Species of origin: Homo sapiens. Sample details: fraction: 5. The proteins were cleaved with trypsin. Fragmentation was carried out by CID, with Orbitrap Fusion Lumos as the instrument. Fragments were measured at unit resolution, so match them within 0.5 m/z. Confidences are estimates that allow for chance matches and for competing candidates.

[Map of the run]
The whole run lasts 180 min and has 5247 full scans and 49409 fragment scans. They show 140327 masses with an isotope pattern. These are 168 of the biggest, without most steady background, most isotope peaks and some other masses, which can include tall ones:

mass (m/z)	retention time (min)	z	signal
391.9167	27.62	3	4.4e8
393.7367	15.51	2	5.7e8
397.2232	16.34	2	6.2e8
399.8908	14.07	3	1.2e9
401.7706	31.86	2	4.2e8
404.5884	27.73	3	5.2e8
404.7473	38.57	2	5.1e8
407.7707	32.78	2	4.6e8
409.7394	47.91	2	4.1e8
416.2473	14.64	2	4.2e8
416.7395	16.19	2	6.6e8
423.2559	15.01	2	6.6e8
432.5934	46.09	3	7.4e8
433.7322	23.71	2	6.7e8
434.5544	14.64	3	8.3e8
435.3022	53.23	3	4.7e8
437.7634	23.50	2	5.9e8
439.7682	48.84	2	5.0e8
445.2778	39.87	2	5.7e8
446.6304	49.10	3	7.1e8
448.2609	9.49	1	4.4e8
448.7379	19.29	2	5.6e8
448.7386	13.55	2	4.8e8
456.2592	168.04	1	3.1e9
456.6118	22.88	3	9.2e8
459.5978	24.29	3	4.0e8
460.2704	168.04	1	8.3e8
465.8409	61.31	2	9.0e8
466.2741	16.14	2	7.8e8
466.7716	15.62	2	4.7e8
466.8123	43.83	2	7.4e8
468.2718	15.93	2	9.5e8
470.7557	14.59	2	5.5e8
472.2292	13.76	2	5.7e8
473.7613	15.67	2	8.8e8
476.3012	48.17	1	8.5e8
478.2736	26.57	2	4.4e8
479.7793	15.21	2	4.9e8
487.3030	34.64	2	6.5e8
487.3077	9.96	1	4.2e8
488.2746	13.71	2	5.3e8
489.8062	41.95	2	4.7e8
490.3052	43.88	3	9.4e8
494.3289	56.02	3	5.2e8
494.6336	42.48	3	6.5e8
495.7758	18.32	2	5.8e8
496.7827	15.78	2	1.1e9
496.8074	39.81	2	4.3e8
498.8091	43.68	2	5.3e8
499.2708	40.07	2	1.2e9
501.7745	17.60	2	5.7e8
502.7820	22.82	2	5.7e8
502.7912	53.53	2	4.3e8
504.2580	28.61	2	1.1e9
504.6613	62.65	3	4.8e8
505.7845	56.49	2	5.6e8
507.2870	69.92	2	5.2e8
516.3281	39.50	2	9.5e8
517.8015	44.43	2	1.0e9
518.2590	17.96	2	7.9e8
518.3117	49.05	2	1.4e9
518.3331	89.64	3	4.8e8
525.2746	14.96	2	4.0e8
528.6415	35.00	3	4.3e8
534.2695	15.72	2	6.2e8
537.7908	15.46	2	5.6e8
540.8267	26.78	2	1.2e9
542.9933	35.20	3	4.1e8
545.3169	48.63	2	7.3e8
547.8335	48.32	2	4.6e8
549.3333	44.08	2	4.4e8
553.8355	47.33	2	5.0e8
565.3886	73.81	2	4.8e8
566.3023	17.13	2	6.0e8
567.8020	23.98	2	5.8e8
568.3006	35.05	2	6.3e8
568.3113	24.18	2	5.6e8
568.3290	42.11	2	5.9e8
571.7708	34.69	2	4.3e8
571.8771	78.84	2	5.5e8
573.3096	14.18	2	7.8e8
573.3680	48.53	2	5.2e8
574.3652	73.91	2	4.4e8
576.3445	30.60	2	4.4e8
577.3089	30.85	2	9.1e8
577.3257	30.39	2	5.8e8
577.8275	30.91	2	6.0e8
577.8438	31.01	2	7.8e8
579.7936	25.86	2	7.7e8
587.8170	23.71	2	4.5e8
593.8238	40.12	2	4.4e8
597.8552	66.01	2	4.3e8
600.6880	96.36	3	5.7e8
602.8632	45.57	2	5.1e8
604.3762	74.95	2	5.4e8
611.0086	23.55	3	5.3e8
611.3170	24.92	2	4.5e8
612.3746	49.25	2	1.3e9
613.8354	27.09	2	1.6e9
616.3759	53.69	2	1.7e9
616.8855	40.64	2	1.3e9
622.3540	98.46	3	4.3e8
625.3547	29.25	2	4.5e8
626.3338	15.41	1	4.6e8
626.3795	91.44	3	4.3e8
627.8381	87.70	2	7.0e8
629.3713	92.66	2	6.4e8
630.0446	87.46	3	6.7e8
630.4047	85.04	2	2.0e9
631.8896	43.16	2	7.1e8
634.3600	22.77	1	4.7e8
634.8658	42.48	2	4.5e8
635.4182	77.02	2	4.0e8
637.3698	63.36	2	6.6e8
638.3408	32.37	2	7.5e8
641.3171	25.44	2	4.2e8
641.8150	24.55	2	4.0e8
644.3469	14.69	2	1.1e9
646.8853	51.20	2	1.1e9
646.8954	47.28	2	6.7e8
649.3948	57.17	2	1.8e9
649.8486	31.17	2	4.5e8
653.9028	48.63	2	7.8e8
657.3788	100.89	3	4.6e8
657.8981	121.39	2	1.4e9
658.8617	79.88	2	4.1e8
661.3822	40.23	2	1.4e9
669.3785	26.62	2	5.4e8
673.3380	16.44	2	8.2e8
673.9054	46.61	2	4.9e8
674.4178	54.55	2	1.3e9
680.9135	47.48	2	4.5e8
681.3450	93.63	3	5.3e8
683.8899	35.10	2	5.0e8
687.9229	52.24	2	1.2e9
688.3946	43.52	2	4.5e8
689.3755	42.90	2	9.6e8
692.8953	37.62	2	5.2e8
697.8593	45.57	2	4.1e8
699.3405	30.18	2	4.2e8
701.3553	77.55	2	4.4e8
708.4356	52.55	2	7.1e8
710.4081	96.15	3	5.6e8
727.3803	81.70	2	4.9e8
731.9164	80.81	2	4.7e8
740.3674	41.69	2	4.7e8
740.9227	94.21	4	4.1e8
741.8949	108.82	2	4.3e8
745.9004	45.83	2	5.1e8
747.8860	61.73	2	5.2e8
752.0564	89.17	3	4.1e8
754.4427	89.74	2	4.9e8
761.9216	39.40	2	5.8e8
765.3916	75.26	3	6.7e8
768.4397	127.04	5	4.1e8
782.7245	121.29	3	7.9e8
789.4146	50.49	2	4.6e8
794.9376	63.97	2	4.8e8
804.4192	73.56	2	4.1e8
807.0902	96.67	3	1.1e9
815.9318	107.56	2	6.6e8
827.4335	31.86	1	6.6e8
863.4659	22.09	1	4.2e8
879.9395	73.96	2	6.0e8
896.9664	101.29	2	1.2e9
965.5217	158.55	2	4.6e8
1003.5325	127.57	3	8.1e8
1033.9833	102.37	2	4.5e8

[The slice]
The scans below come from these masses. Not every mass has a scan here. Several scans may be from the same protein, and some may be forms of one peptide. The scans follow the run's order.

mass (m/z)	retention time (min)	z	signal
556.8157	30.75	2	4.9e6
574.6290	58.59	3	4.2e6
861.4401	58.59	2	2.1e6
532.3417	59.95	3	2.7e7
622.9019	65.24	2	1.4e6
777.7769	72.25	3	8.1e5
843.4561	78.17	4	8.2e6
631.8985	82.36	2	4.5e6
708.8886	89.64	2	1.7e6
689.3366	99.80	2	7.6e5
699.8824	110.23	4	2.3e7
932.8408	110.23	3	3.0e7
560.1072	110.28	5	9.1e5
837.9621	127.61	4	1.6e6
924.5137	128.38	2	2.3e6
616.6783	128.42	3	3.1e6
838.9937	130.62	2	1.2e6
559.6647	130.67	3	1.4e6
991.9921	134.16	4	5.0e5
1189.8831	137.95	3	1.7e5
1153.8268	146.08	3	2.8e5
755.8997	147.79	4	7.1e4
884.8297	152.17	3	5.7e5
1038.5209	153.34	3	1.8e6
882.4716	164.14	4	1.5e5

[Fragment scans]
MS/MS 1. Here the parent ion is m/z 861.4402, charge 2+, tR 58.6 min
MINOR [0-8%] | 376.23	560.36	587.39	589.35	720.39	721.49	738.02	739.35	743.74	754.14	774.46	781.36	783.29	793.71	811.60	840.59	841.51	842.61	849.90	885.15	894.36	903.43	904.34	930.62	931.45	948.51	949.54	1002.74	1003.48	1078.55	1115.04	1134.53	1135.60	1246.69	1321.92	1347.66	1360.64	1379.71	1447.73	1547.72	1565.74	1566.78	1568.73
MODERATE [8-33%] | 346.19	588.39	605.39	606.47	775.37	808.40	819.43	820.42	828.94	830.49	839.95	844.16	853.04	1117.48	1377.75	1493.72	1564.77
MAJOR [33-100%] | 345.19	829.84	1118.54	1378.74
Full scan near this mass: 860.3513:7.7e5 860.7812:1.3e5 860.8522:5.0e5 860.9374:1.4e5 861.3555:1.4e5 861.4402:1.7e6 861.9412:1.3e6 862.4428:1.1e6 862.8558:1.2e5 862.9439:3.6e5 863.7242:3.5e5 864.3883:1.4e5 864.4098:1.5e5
Putative IDs:
* [+229.1629]-N[+0.9840]GWGEEVDQTK[+229.1629]: very high
Explained peaks: 345.19 b1, 605.39 y3, 1377.75 y10, 1117.48 b8, 588.39 b3 or y3-17, 819.43 y5, 774.46 b5, 587.39 y3-18, 376.23 y1, 948.51 y6, 1134.53 y8, 903.43 b6, 720.39 y4, 930.62 y6-18, 1360.64 y10-17, 560.36 a3

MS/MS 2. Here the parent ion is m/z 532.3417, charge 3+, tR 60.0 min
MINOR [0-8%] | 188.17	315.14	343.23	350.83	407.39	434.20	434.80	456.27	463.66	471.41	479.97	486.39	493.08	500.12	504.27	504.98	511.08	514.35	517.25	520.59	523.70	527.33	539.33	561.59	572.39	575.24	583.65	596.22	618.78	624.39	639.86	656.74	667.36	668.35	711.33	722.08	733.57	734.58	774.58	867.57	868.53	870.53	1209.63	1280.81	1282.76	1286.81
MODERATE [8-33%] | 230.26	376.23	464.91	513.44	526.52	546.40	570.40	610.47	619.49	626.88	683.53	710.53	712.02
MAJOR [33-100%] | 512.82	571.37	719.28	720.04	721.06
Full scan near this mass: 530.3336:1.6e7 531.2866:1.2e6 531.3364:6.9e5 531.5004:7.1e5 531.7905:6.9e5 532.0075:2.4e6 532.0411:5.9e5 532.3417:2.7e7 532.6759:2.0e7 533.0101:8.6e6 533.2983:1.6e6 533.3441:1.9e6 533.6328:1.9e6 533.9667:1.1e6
Putative IDs:
* [+229.1629]-LIDK[+229.1629]YQK[+229.1629]: very high
Explained peaks: 512.82 y4^2+, 571.37 b3, 626.88 y6^2+, 570.40 y5^2+, 464.91 b4^2+, 610.47 b6^2+, 376.23 y1, 526.52 p-18^3+, 546.40 b5^2+, 667.36 y3, 343.23 b1, 456.27 b2, 504.27 y2, 572.39 b3 iso1, 486.39 y2-18, 668.35 y3 iso1

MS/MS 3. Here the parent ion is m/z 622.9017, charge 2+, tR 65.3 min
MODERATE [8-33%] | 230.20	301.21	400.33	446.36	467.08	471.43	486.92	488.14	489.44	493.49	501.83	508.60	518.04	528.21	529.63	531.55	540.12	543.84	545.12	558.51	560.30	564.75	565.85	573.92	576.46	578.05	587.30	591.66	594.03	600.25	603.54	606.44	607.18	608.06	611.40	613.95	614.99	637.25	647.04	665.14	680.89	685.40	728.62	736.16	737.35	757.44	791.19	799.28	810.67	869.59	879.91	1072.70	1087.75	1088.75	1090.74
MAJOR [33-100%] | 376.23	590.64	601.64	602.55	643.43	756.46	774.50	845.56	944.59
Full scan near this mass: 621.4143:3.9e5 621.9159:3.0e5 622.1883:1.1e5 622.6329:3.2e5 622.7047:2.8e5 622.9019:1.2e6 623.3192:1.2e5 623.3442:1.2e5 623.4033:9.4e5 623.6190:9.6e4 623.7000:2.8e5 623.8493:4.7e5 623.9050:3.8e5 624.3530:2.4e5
Putative IDs:
* [+229.1629]-AVAGDIIK[+229.1629]: very high
Explained peaks: 643.43 b5, 845.56 y6, 376.23 y1, 774.50 y5, 944.59 y7, 756.46 b6, 613.95 p-18^2+, 489.44 y2, 869.59 b7, 400.33 b2, 301.21 b1, 757.44 b6 iso1, 471.43 b3

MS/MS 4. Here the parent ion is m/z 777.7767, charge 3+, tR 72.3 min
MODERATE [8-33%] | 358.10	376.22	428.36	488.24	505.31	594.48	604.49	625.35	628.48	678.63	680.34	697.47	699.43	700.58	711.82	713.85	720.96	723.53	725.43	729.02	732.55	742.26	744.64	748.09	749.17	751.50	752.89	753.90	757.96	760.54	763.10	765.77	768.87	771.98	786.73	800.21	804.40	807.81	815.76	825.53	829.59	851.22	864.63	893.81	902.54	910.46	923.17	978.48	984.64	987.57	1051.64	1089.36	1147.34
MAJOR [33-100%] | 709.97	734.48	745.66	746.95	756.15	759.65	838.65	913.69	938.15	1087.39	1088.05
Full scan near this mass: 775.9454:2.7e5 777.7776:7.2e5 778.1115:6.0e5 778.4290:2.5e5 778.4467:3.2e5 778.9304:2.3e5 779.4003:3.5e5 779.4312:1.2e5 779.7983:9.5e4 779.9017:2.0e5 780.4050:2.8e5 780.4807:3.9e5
Putative IDs:
* [+229.1629]-QVAQQEAQRAQFLVEK[+229.1629]: very high
Explained peaks: 913.69 b6 or b14^2+, 709.97 y10^2+, 938.15 y14^2+, 838.65 y12^2+, 734.48 b11^2+, 864.63 y5 or b13^2+, 902.54 y13^2+, 376.22 y1, 987.57 y15^2+, 505.31 y2, 358.10 b1, 699.43 y4-18, 604.49 y3, 984.64 b7, 771.98 p-18^3+

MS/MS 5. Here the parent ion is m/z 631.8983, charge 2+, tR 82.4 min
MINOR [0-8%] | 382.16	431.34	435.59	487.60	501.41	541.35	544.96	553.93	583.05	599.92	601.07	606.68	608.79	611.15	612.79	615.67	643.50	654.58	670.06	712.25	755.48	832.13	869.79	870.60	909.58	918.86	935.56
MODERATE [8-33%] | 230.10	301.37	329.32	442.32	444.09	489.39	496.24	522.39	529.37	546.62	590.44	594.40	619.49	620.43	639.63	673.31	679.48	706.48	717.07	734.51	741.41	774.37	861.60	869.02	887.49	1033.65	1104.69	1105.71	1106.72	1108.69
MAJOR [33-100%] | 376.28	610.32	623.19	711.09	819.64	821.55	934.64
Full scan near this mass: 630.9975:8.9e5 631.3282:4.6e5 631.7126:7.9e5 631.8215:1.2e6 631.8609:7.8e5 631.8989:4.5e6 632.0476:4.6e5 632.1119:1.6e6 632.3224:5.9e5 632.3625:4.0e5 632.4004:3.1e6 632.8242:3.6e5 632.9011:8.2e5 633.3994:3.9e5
Putative IDs:
* [+229.1629]-VLSNMIK[+229.1629]: very high
Explained peaks: 623.19 p-18^2+, 934.64 y6, 376.28 y1, 821.55 y5, 774.37 b5, 489.39 y2, 887.49 b6, 329.32 b1, 442.32 b2, 301.37 a1, 734.51 y4, 529.37 b3, 643.50 b4, 935.56 y6 iso1, 870.60 b6-17, 501.41 a3

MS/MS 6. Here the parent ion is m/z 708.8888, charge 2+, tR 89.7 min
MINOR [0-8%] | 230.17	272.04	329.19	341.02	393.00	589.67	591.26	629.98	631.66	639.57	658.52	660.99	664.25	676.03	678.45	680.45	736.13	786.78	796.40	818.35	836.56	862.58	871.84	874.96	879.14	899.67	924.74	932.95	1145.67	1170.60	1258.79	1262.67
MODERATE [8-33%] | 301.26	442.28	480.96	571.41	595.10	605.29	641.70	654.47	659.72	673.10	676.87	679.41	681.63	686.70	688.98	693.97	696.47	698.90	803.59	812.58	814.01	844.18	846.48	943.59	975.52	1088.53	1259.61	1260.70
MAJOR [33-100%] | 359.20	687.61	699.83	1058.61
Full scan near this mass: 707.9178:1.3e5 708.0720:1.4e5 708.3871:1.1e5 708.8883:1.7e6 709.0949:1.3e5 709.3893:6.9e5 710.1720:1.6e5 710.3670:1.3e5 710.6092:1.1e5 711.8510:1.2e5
Putative IDs:
* [+229.1629]-VLEQIMDSPR: very high
Explained peaks: 1058.61 b7, 359.20 y3, 699.83 p-18^2+, 1088.53 y9, 975.52 y8, 812.58 b5, 571.41 b3, 846.48 y7, 301.26 a1, 442.28 b2, 943.59 b6, 605.29 y5, 1145.67 b8, 329.19 b1

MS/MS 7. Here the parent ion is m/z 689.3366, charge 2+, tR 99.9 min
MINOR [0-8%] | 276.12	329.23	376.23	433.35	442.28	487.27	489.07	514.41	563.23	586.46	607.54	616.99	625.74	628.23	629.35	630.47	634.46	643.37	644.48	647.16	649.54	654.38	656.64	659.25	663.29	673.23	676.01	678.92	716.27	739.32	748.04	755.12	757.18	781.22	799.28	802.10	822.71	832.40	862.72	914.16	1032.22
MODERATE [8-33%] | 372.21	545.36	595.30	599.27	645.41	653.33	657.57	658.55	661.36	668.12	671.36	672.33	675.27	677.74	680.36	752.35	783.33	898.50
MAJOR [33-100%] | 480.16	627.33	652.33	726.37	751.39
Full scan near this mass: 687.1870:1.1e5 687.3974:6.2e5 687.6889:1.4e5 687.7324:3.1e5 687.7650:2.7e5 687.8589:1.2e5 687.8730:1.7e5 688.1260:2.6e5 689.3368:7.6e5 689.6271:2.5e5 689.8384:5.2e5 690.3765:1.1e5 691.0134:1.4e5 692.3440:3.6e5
Putative IDs:
* [+229.1629]-VC[+47.9847]FVGDGFTR: high
Explained peaks: 751.39 y7, 627.33 b3, 652.33 y6, 726.37 b4, 480.16 b2 or y4, 680.36 p-18^2+, 898.50 y8, 599.27 a3, 595.30 y5, 752.35 y7 iso1, 653.33 y6 iso1, 783.33 b5, 376.23 y7^2+, 329.23 b1, 628.23 b3 iso1, 276.12 y2

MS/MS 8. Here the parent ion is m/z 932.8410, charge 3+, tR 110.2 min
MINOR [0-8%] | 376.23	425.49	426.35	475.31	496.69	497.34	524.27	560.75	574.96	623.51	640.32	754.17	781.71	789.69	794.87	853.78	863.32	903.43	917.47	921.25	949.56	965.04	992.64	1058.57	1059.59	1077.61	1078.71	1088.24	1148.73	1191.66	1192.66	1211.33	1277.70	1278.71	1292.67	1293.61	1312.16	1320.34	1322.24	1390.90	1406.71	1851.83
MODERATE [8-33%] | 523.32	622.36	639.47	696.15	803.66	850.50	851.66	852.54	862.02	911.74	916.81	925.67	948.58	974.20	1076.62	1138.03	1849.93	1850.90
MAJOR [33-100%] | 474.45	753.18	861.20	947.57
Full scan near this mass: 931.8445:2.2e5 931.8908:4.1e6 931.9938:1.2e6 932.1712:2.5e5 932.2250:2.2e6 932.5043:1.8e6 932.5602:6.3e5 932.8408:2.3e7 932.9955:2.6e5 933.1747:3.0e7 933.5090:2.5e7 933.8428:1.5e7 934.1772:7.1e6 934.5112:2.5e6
Putative IDs:
* [+229.1629]-EK[+229.1629]FEGVELNTDEPPMVFK[+229.1629]: very high
Explained peaks: 861.20 b11^2+, 947.57 y6, 474.45 y6^2+, 753.18 b9^2+, 948.58 y6 iso1, 639.47 b7^2+, 850.50 y5, 803.66 b10^2+, 696.15 b8^2+, 974.20 b13^2+, 1076.62 y7, 925.67 b12^2+, 523.32 y2, 916.81 b12-18^2+ or b12-17^2+, 1138.03 b16^2+, 1850.90 b12 iso1, 1849.93 b12, 622.36 y3, 1058.57 y7-18, 1077.61 y7 iso1, 1088.24 b15^2+, 1191.66 y8, 376.23 y1, 1292.67 y9, 1406.71 y10, 524.27 y2 iso1, 1192.66 y8 iso1, 1148.73 b6, 1293.61 y9 iso1, 1277.70 b7, 965.04 b13-18^2+, 992.64 b4, 496.69 b4^2+, 574.96 b6^2+, 1390.90 b8, 1278.71 b7 iso1, 903.43 y14^2+, 623.51 y3 iso1

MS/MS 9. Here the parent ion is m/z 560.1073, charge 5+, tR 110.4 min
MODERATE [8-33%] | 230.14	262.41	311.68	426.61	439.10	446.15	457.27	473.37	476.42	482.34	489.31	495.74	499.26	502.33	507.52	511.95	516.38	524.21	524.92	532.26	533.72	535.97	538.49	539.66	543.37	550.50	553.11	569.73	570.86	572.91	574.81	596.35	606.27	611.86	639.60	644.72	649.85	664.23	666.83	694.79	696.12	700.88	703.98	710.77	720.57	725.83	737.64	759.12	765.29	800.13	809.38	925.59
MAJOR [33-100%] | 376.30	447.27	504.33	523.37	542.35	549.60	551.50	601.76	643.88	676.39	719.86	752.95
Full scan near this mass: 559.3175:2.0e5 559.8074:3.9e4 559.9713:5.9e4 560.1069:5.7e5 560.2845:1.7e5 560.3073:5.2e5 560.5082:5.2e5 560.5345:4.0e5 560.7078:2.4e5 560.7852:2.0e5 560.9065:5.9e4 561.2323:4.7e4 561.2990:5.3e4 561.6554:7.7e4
Same neutral mass as scan 8, at another charge and at about the same time. The peaks in common include scan 8's b7^2+, b8^2+, b9^2+, b12^2+, y1 and y2.
Putative IDs:
* [+229.1629]-EK[+229.1629]FEGVELNTDEPPMVFK[+229.1629]: very high
Explained peaks: 376.30 y1, 523.37 y2, 752.95 b9^2+, 639.60 b7^2+, 262.41 y2^2+, 524.21 y2 iso1, 925.59 b12^2+, 696.12 b8^2+, 703.98 y10^2+

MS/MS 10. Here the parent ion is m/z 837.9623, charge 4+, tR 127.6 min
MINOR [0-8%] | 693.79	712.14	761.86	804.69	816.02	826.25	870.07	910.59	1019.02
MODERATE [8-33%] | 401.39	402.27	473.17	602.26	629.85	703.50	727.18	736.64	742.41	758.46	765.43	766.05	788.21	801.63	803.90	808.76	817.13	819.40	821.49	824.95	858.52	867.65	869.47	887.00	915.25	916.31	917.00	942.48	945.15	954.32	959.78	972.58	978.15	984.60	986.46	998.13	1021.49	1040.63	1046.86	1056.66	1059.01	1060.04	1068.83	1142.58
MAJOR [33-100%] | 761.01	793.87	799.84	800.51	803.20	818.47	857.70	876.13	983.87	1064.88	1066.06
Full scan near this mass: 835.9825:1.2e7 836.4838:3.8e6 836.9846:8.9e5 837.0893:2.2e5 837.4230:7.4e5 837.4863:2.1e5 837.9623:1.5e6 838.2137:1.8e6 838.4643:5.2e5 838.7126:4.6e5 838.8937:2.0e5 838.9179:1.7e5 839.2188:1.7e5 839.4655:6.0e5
Putative IDs:
* [+229.1629]-QDEWIK[+229.1629]FDDDK[+229.1629]VSIVTPEDILR: very high
Explained peaks: 983.87 b19^3+, 876.13 b10^2+, 818.47 b9^2+, 761.01 b8^2+, 799.84 y12^2+, 803.20 b14^3+, 857.70 y13^2+, 915.25 y14^2+, 959.78 y20^3+, 942.48 y8, 401.39 y3, 629.85 b6^2+, 972.58 y15^2+, 473.17 b2, 788.21 b4, 1142.58 y10, 742.41 y6, 703.50 b7^2+ or b11^3+, 998.13 y21^3+, 602.26 b3, 826.25 y7-17, 870.07 b16^3+

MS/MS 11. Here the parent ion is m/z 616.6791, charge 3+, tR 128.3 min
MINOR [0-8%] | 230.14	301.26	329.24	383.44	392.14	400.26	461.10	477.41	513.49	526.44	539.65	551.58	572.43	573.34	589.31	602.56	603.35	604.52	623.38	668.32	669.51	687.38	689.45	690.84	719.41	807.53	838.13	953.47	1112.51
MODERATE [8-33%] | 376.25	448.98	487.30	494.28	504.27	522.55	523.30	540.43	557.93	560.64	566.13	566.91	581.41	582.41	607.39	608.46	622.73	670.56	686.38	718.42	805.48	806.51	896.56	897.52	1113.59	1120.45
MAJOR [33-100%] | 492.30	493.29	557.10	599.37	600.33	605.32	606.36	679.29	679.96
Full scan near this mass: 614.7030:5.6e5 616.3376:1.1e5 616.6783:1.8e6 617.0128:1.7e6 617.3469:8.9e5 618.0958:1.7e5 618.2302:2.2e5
Putative IDs:
* [+229.1629]-AGPGSSPLFSLLPGYR: very high
Explained peaks: 679.29 b12^2+, 492.30 y4, 605.32 y5, 599.37 b5, 557.10 b10-18^2+, 522.55 b9^2+, 566.13 b10^2+, 622.73 b11^2+, 686.38 b6, 448.98 b8^2+, 805.48 y7, 896.56 b8, 718.42 y6, 581.41 b5-18, 513.49 b9-18^2+, 301.26 b1

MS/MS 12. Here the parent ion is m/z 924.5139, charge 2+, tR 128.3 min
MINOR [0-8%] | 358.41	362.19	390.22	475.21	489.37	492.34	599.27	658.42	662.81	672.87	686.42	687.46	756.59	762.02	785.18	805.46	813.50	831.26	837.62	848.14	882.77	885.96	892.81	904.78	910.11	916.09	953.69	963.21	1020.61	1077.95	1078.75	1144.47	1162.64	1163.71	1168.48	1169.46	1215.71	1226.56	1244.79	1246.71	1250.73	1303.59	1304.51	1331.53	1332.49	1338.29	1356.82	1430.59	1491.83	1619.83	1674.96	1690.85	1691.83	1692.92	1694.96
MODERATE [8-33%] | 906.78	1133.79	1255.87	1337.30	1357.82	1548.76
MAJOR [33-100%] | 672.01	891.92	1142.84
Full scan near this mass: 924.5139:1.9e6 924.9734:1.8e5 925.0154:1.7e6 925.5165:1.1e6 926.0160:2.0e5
The same neutral mass as scan 11, in a different charge state and at about the same time. The peaks in common include scan 11's b5, b6, y4 and y7.
Putative IDs:
* [+229.1629]-AGPGSSPLFSLLPGYR: high
Explained peaks: 492.34 y4, 1162.64 y10, 805.46 y7, 1356.82 b12, 686.42 b6, 1215.71 a11, 475.21 y4-17, 358.41 b2, 658.42 a6, 599.27 b5

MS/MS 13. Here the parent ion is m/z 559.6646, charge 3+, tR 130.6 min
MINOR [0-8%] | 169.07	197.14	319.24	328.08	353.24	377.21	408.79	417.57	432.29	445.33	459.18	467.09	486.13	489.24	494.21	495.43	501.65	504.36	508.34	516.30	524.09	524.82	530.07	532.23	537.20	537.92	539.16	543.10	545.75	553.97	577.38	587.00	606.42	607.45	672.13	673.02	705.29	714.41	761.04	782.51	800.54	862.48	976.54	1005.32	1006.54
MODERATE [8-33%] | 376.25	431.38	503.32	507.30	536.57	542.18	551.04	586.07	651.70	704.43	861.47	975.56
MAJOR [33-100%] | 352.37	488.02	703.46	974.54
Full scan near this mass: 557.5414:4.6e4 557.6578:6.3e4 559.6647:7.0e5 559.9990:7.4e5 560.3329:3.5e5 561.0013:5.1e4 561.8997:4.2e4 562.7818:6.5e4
Putative IDs:
* [+229.1629]-NALADFLPVMK[+229.1629]: very high
Explained peaks: 352.37 y4^2+, 488.02 b7^2+, 703.46 y4, 974.54 b7, 431.38 b6^2+, 975.56 b7 iso1, 704.43 y4 iso1, 861.47 b6, 651.70 b10^2+, 507.30 y2, 586.07 b9^2+, 376.25 y1, 536.57 b8^2+, 862.48 b6 iso1, 408.79 y5^2+, 508.34 y2 iso1, 606.42 y3, 714.41 b5, 377.21 y1 iso1, 607.45 y3 iso1

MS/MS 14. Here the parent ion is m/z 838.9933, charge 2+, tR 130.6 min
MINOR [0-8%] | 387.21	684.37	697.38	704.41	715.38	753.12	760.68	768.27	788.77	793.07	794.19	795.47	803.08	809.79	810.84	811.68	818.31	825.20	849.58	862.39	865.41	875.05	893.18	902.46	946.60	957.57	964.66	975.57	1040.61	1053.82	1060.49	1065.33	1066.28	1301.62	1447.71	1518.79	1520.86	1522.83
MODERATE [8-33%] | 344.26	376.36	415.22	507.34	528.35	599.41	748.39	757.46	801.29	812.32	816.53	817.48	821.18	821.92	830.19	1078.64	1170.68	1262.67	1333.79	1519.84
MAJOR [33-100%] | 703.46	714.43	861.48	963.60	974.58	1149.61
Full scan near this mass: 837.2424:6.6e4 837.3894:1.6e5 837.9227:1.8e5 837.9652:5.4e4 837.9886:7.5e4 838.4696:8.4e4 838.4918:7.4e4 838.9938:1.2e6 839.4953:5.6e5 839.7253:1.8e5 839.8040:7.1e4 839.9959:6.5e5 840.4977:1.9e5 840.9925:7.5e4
The same neutral mass as scan 13, at another charge and at about the same time. The peaks in common include that scan's b5, b6, b7, y1, y2 and y4.
Putative IDs:
* [+229.1629]-NALADFLPVMK[+229.1629]: very high
Explained peaks: 703.46 y4, 974.58 b7, 714.43 b5, 963.60 y6, 861.48 b6, 1149.61 y8, 1078.64 y7, 830.19 p-18^2+, 816.53 y5, 528.35 b3, 599.41 b4, 415.22 b2, 507.34 y2, 1170.68 b9, 376.36 y1, 1262.67 y9, 344.26 b1, 1333.79 y10, 715.38 b5 iso1, 704.41 y4 iso1, 964.66 y6 iso1, 387.21 a2, 1301.62 b10, 975.57 b7 iso1, 957.57 b7-17, 697.38 b5-17, 862.39 b6 iso1

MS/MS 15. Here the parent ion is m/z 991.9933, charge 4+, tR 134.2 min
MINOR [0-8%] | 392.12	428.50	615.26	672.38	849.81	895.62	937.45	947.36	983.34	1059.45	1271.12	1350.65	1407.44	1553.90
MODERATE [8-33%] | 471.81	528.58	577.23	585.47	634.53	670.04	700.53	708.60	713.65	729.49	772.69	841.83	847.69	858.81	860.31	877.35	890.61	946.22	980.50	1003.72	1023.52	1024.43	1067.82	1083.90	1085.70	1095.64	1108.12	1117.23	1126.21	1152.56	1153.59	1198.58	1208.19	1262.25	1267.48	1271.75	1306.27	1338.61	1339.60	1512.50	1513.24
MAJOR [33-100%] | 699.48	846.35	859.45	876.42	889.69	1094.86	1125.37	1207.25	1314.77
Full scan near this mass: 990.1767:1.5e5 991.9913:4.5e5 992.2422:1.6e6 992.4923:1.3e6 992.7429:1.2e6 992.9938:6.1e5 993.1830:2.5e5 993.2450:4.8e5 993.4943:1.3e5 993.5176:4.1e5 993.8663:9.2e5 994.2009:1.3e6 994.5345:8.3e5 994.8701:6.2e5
Putative IDs:
* [+229.1629]-GQEAGGFFEDASQYDENLSFQDMNLSRPLLK[+229.1629]: very high
Explained peaks: 889.69 y13^2+, 1094.86 b18^2+, 1125.37 y17^2+, 876.42 b7, 846.35 y12^2+, 699.48 y4, 772.69 y11^2+, 877.35 b7 iso1, 670.04 b11^2+, 946.22 y14^2+, 1338.61 b11, 1067.82 y16^2+, 1512.50 b25^2+, 1085.70 b18-18^2+, 847.69 y19^3+, 634.53 b10^2+, 1023.52 b8, 700.53 y4 iso1, 1152.56 b9, 1339.60 b11 iso1, 1267.48 b10, 585.47 y8^2+ or y3-17, 729.49 b6, 528.58 y7^2+, 471.81 y6^2+, 1024.43 b8 iso1, 708.60 y10^2+, 1271.12 y19^2+, 1553.90 b13, 672.38 b5, 615.26 b4, 428.50 y5^2+, 1407.44 y22^2+

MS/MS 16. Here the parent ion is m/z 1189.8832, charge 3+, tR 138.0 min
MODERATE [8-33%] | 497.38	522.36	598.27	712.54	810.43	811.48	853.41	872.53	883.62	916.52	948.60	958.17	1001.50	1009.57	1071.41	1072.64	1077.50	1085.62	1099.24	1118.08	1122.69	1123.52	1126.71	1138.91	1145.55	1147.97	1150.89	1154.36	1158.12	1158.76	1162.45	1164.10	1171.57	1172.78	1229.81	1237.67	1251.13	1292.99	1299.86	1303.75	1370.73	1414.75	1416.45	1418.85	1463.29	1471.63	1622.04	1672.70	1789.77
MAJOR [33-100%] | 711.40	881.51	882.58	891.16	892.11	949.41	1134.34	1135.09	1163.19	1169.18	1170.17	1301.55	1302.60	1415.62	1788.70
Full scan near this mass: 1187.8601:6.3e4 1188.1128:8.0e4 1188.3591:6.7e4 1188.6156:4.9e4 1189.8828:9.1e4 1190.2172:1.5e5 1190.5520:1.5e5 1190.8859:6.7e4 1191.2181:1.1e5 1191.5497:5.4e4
Putative IDs:
* [+229.1629]-YEPFSFADDIGSNN[+0.9840]C[+57.0215]GYYDLQAVLTHQGR: moderate
* [+229.1629]-YEPFSFADDIGSN[+0.9840]NC[+57.0215]GYYDLQAVLTHQGR: very low
Explained peaks for the leading candidate: 891.16 y15^2+, 1301.55 b9, 1302.60 b9 iso1, 711.40 y6, 1134.34 y20^2+, 881.51 y8, 712.54 y6 iso1, 1077.50 y19^2+, 1414.75 b10, 497.38 y4, 1071.41 b7, 598.27 y5, 810.43 y7, 522.36 b2, 1672.70 b13, 1370.73 b22-18^2+, 1237.67 y11, 853.41 b5, 948.60 y16^2+, 1471.63 b11, 1122.69 y10, 1009.57 y9

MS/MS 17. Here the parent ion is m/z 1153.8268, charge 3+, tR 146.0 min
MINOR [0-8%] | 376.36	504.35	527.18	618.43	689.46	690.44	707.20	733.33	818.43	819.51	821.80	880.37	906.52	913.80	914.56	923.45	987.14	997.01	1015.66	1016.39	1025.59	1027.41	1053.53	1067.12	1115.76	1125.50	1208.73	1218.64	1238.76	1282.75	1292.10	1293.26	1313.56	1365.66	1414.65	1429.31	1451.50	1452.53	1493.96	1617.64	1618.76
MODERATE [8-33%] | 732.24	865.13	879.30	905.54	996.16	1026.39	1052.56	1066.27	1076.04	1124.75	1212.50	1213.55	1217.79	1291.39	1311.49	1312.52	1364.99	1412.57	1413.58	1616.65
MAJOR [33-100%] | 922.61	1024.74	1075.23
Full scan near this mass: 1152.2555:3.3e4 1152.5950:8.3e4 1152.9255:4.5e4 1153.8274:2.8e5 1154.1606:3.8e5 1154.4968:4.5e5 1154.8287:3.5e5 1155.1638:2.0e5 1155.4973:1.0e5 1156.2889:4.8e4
Putative IDs:
* [+42.0106]-MNGEEEFFDAVTGFDSDNSSGEFSEANQK[+229.1629]: very high
Explained peaks: 1075.23 y18^2+, 1024.74 y17^2+ or b18^2+, 922.61 y15^2+, 1311.49 b11, 996.16 y16^2+, 1124.75 y19^2+, 1291.39 y22^2+, 1217.79 y21^2+, 1312.52 b11 iso1, 905.54 y6, 1412.57 b12, 1212.50 b10, 1026.39 b8, 879.30 b7, 1413.58 b12 iso1, 1066.27 y18-18^2+, 1364.99 y23^2+, 732.24 b6, 1616.65 b14, 1052.56 y7, 1213.55 b10 iso1, 865.13 y14^2+, 689.46 y4, 1027.41 b8 iso1, 906.52 y6 iso1, 880.37 b7 iso1, 1617.64 b14 iso1, 618.43 y3, 1429.31 y24^2+, 818.43 y5, 1451.50 b13-18, 1053.53 y7 iso1, 504.35 y2, 690.44 y4 iso1, 376.36 y1, 1238.76 y9, 819.51 y5 iso1, 733.33 b6 iso1

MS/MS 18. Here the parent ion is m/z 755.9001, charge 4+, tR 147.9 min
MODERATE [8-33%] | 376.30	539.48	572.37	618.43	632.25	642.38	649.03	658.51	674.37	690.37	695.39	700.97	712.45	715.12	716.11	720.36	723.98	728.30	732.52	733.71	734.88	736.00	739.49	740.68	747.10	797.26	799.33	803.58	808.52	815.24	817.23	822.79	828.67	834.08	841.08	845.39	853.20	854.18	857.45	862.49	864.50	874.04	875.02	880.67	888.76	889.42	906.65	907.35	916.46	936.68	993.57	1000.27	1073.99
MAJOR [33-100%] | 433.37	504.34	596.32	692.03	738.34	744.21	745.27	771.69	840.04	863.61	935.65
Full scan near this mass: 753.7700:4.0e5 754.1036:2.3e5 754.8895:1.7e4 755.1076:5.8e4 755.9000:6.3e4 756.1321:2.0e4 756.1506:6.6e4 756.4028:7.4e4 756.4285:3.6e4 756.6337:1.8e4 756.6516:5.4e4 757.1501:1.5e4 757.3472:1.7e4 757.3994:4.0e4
Putative IDs:
* [+229.1629]-VQQM[+15.9949]IGQIDGLISQLEM[+15.9949]DQQAGK[+229.1629]: high
Explained peaks: 504.34 y3, 433.37 y2, 935.65 b15^2+, 771.69 b12^2+, 797.26 y12^2+, 376.30 y1, 715.12 b11^2+, 740.68 y11^2+, 1000.27 b16^2+, 815.24 b13^2+, 632.25 y4, 732.52 b4, 857.45 y6-18, 845.39 b5

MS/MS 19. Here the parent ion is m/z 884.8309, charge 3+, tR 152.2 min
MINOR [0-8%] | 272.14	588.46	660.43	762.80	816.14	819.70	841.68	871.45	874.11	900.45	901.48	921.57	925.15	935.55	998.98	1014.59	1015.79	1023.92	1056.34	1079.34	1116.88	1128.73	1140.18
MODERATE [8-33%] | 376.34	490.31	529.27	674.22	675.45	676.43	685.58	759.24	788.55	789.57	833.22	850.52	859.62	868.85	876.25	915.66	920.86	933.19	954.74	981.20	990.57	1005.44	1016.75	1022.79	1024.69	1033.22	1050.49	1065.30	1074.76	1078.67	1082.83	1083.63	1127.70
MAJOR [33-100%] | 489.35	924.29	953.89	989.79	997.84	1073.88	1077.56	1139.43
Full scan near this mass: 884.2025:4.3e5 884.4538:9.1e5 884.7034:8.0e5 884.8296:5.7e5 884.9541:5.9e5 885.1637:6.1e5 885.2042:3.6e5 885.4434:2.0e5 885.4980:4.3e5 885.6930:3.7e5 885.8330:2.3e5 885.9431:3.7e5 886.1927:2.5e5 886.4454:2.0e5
Putative IDs:
* [+229.1629]-SIENNLNLNQFNSFISVIK[+229.1629]: very high
Explained peaks: 1073.88 b17-18^2+, 989.79 b15^2+, 489.35 y2, 1139.43 b18^2+, 675.45 y4, 376.34 y1, 859.62 b13^2+, 1127.70 b8, 759.24 b11^2+, 1082.83 b17^2+, 788.55 y5, 933.19 b14^2+, 850.52 b13-18^2+, 1033.22 b16^2+, 1022.79 y7, 490.31 y2 iso1, 685.58 b10^2+, 676.43 y4 iso1, 1128.73 b8 iso1, 816.14 b12^2+, 900.45 b6, 588.46 y3, 1014.59 b7, 935.55 y6

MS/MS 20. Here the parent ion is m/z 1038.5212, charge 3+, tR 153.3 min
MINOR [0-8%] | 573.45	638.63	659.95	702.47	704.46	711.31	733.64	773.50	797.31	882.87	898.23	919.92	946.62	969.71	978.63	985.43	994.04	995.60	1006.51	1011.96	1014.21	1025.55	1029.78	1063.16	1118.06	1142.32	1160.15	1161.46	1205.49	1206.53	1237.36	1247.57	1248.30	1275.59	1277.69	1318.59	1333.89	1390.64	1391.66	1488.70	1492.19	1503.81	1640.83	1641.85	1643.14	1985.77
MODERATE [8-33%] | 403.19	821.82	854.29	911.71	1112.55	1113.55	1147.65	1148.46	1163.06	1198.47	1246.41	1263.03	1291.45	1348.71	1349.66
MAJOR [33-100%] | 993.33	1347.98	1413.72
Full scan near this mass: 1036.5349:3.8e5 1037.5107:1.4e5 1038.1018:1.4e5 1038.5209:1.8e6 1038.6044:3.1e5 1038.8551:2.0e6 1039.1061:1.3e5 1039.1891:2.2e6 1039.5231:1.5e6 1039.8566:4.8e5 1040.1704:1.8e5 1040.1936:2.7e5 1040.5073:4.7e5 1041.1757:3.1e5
Putative IDs:
* [+229.1629]-GMPFGMGLGNTSRSTDAPSQSTGDRK[+229.1629]: moderate
Explained peaks: 1413.72 y25^2+, 403.19 y5^2+, 1348.71 y24^2+, 854.29 b15-17^2+, 1291.45 b24^2+ or y23-18^2+, 1198.47 y21^2+, 911.71 y15^2+, 946.62 b17-18^2+, 919.92 b16^2+, 1205.49 b22^2+, 704.46 y4, 1390.64 y11

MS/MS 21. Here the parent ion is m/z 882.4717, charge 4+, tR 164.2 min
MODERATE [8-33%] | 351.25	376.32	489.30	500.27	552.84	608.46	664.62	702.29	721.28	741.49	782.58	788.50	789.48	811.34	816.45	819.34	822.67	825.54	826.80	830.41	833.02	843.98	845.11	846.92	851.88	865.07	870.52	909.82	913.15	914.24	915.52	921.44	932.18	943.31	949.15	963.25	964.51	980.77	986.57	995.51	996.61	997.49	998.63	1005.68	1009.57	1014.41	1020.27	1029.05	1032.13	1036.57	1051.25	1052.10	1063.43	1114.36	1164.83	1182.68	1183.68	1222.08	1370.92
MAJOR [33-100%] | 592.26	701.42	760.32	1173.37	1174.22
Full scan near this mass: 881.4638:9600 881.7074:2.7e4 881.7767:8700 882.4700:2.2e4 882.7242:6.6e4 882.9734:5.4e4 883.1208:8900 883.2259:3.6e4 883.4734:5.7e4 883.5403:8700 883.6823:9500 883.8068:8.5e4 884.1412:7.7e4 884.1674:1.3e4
Putative IDs:
* [+229.1629]-C[+57.0215]TEPVFASLANVLGNWENLPSPISPDIK[+229.1629]: high
Explained peaks: 1173.37 b19^2+, 760.32 b12^2+, 592.26 a3, 701.42 y4, 816.45 b5, 788.50 y5, 702.29 y4 iso1, 845.11 b14^2+, 789.48 y5 iso1, 1182.68 y9, 351.25 y4^2+, 998.63 y7, 489.30 y2, 376.32 y1

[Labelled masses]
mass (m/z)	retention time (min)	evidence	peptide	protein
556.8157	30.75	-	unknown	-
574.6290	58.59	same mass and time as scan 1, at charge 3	[+229.1629]-N[+0.9840]GWGEEVDQTK[+229.1629]	TNRC6B
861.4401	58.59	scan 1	[+229.1629]-N[+0.9840]GWGEEVDQTK[+229.1629]	TNRC6B
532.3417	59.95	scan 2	[+229.1629]-LIDK[+229.1629]YQK[+229.1629]	SCYL2
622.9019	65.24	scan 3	[+229.1629]-AVAGDIIK[+229.1629]	RADX
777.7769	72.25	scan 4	[+229.1629]-QVAQQEAQRAQFLVEK[+229.1629]	PHB2
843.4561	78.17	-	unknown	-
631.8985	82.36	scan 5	[+229.1629]-VLSNMIK[+229.1629]	NSA2
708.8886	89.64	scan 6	[+229.1629]-VLEQIMDSPR	RADX
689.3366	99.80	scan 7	[+229.1629]-VC[+47.9847]FVGDGFTR	NSA2
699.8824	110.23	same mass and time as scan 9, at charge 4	[+229.1629]-EK[+229.1629]FEGVELNTDEPPMVFK[+229.1629]	USP14
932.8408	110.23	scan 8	[+229.1629]-EK[+229.1629]FEGVELNTDEPPMVFK[+229.1629]	USP14
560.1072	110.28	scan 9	[+229.1629]-EK[+229.1629]FEGVELNTDEPPMVFK[+229.1629]	USP14
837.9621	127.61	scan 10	[+229.1629]-QDEWIK[+229.1629]FDDDK[+229.1629]VSIVTPEDILR	USP14
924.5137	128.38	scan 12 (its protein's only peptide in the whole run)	[+229.1629]-AGPGSSPLFSLLPGYR	SMG9 (rests on one peptide)
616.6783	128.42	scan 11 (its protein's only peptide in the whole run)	[+229.1629]-AGPGSSPLFSLLPGYR	SMG9 (rests on one peptide)
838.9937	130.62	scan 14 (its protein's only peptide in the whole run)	[+229.1629]-NALADFLPVMK[+229.1629]	MED23 (rests on one peptide)
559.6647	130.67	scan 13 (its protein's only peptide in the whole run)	[+229.1629]-NALADFLPVMK[+229.1629]	MED23 (rests on one peptide)
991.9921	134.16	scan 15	[+229.1629]-GQEAGGFFEDASQYDENLSFQDMNLSRPLLK[+229.1629]	DDX27
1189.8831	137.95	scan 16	[+229.1629]-YEPFSFADDIGSNN[+0.9840]C[+57.0215]GYYDLQAVLTHQGR (uncertain)	USP14, if the peptide is right
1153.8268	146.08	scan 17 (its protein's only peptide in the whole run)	[+42.0106]-MNGEEEFFDAVTGFDSDNSSGEFSEANQK[+229.1629]	OSBPL2 (rests on one peptide)
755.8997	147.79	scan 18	[+229.1629]-VQQM[+15.9949]IGQIDGLISQLEM[+15.9949]DQQAGK[+229.1629]	LETM1
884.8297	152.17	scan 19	[+229.1629]-SIENNLNLNQFNSFISVIK[+229.1629]	SCYL2
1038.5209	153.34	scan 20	[+229.1629]-GMPFGMGLGNTSRSTDAPSQSTGDRK[+229.1629] (uncertain)	TNRC6B, if the peptide is right
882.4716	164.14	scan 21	[+229.1629]-C[+57.0215]TEPVFASLANVLGNWENLPSPISPDIK[+229.1629]	SCYL2

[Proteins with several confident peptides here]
- Scans 2, 19 and 21: 3 peptides of SCY1-like protein 2 (SCYL2, Q6P3W7). These scans cover residues 70-76, 118-145 and 578-596 of its 929 residues.
- Scans 3 and 6: 2 peptides of RPA-related protein RADX (RADX, Q6NSI4). These scans cover residues 49-58 and 810-817 of its 855 residues.
- Scans 5 and 7: 2 peptides of Ribosome biogenesis protein NSA2 homolog (NSA2, O95478). These scans cover residues 101-107 and 153-162 of its 260 residues.
- Scans 8, 9 and 10: 2 peptides of Ubiquitin carboxyl-terminal hydrolase 14 (USP14, P54578). These scans cover residues 13-30 and 444-465 of its 494 residues. Scan 16 may belong here too.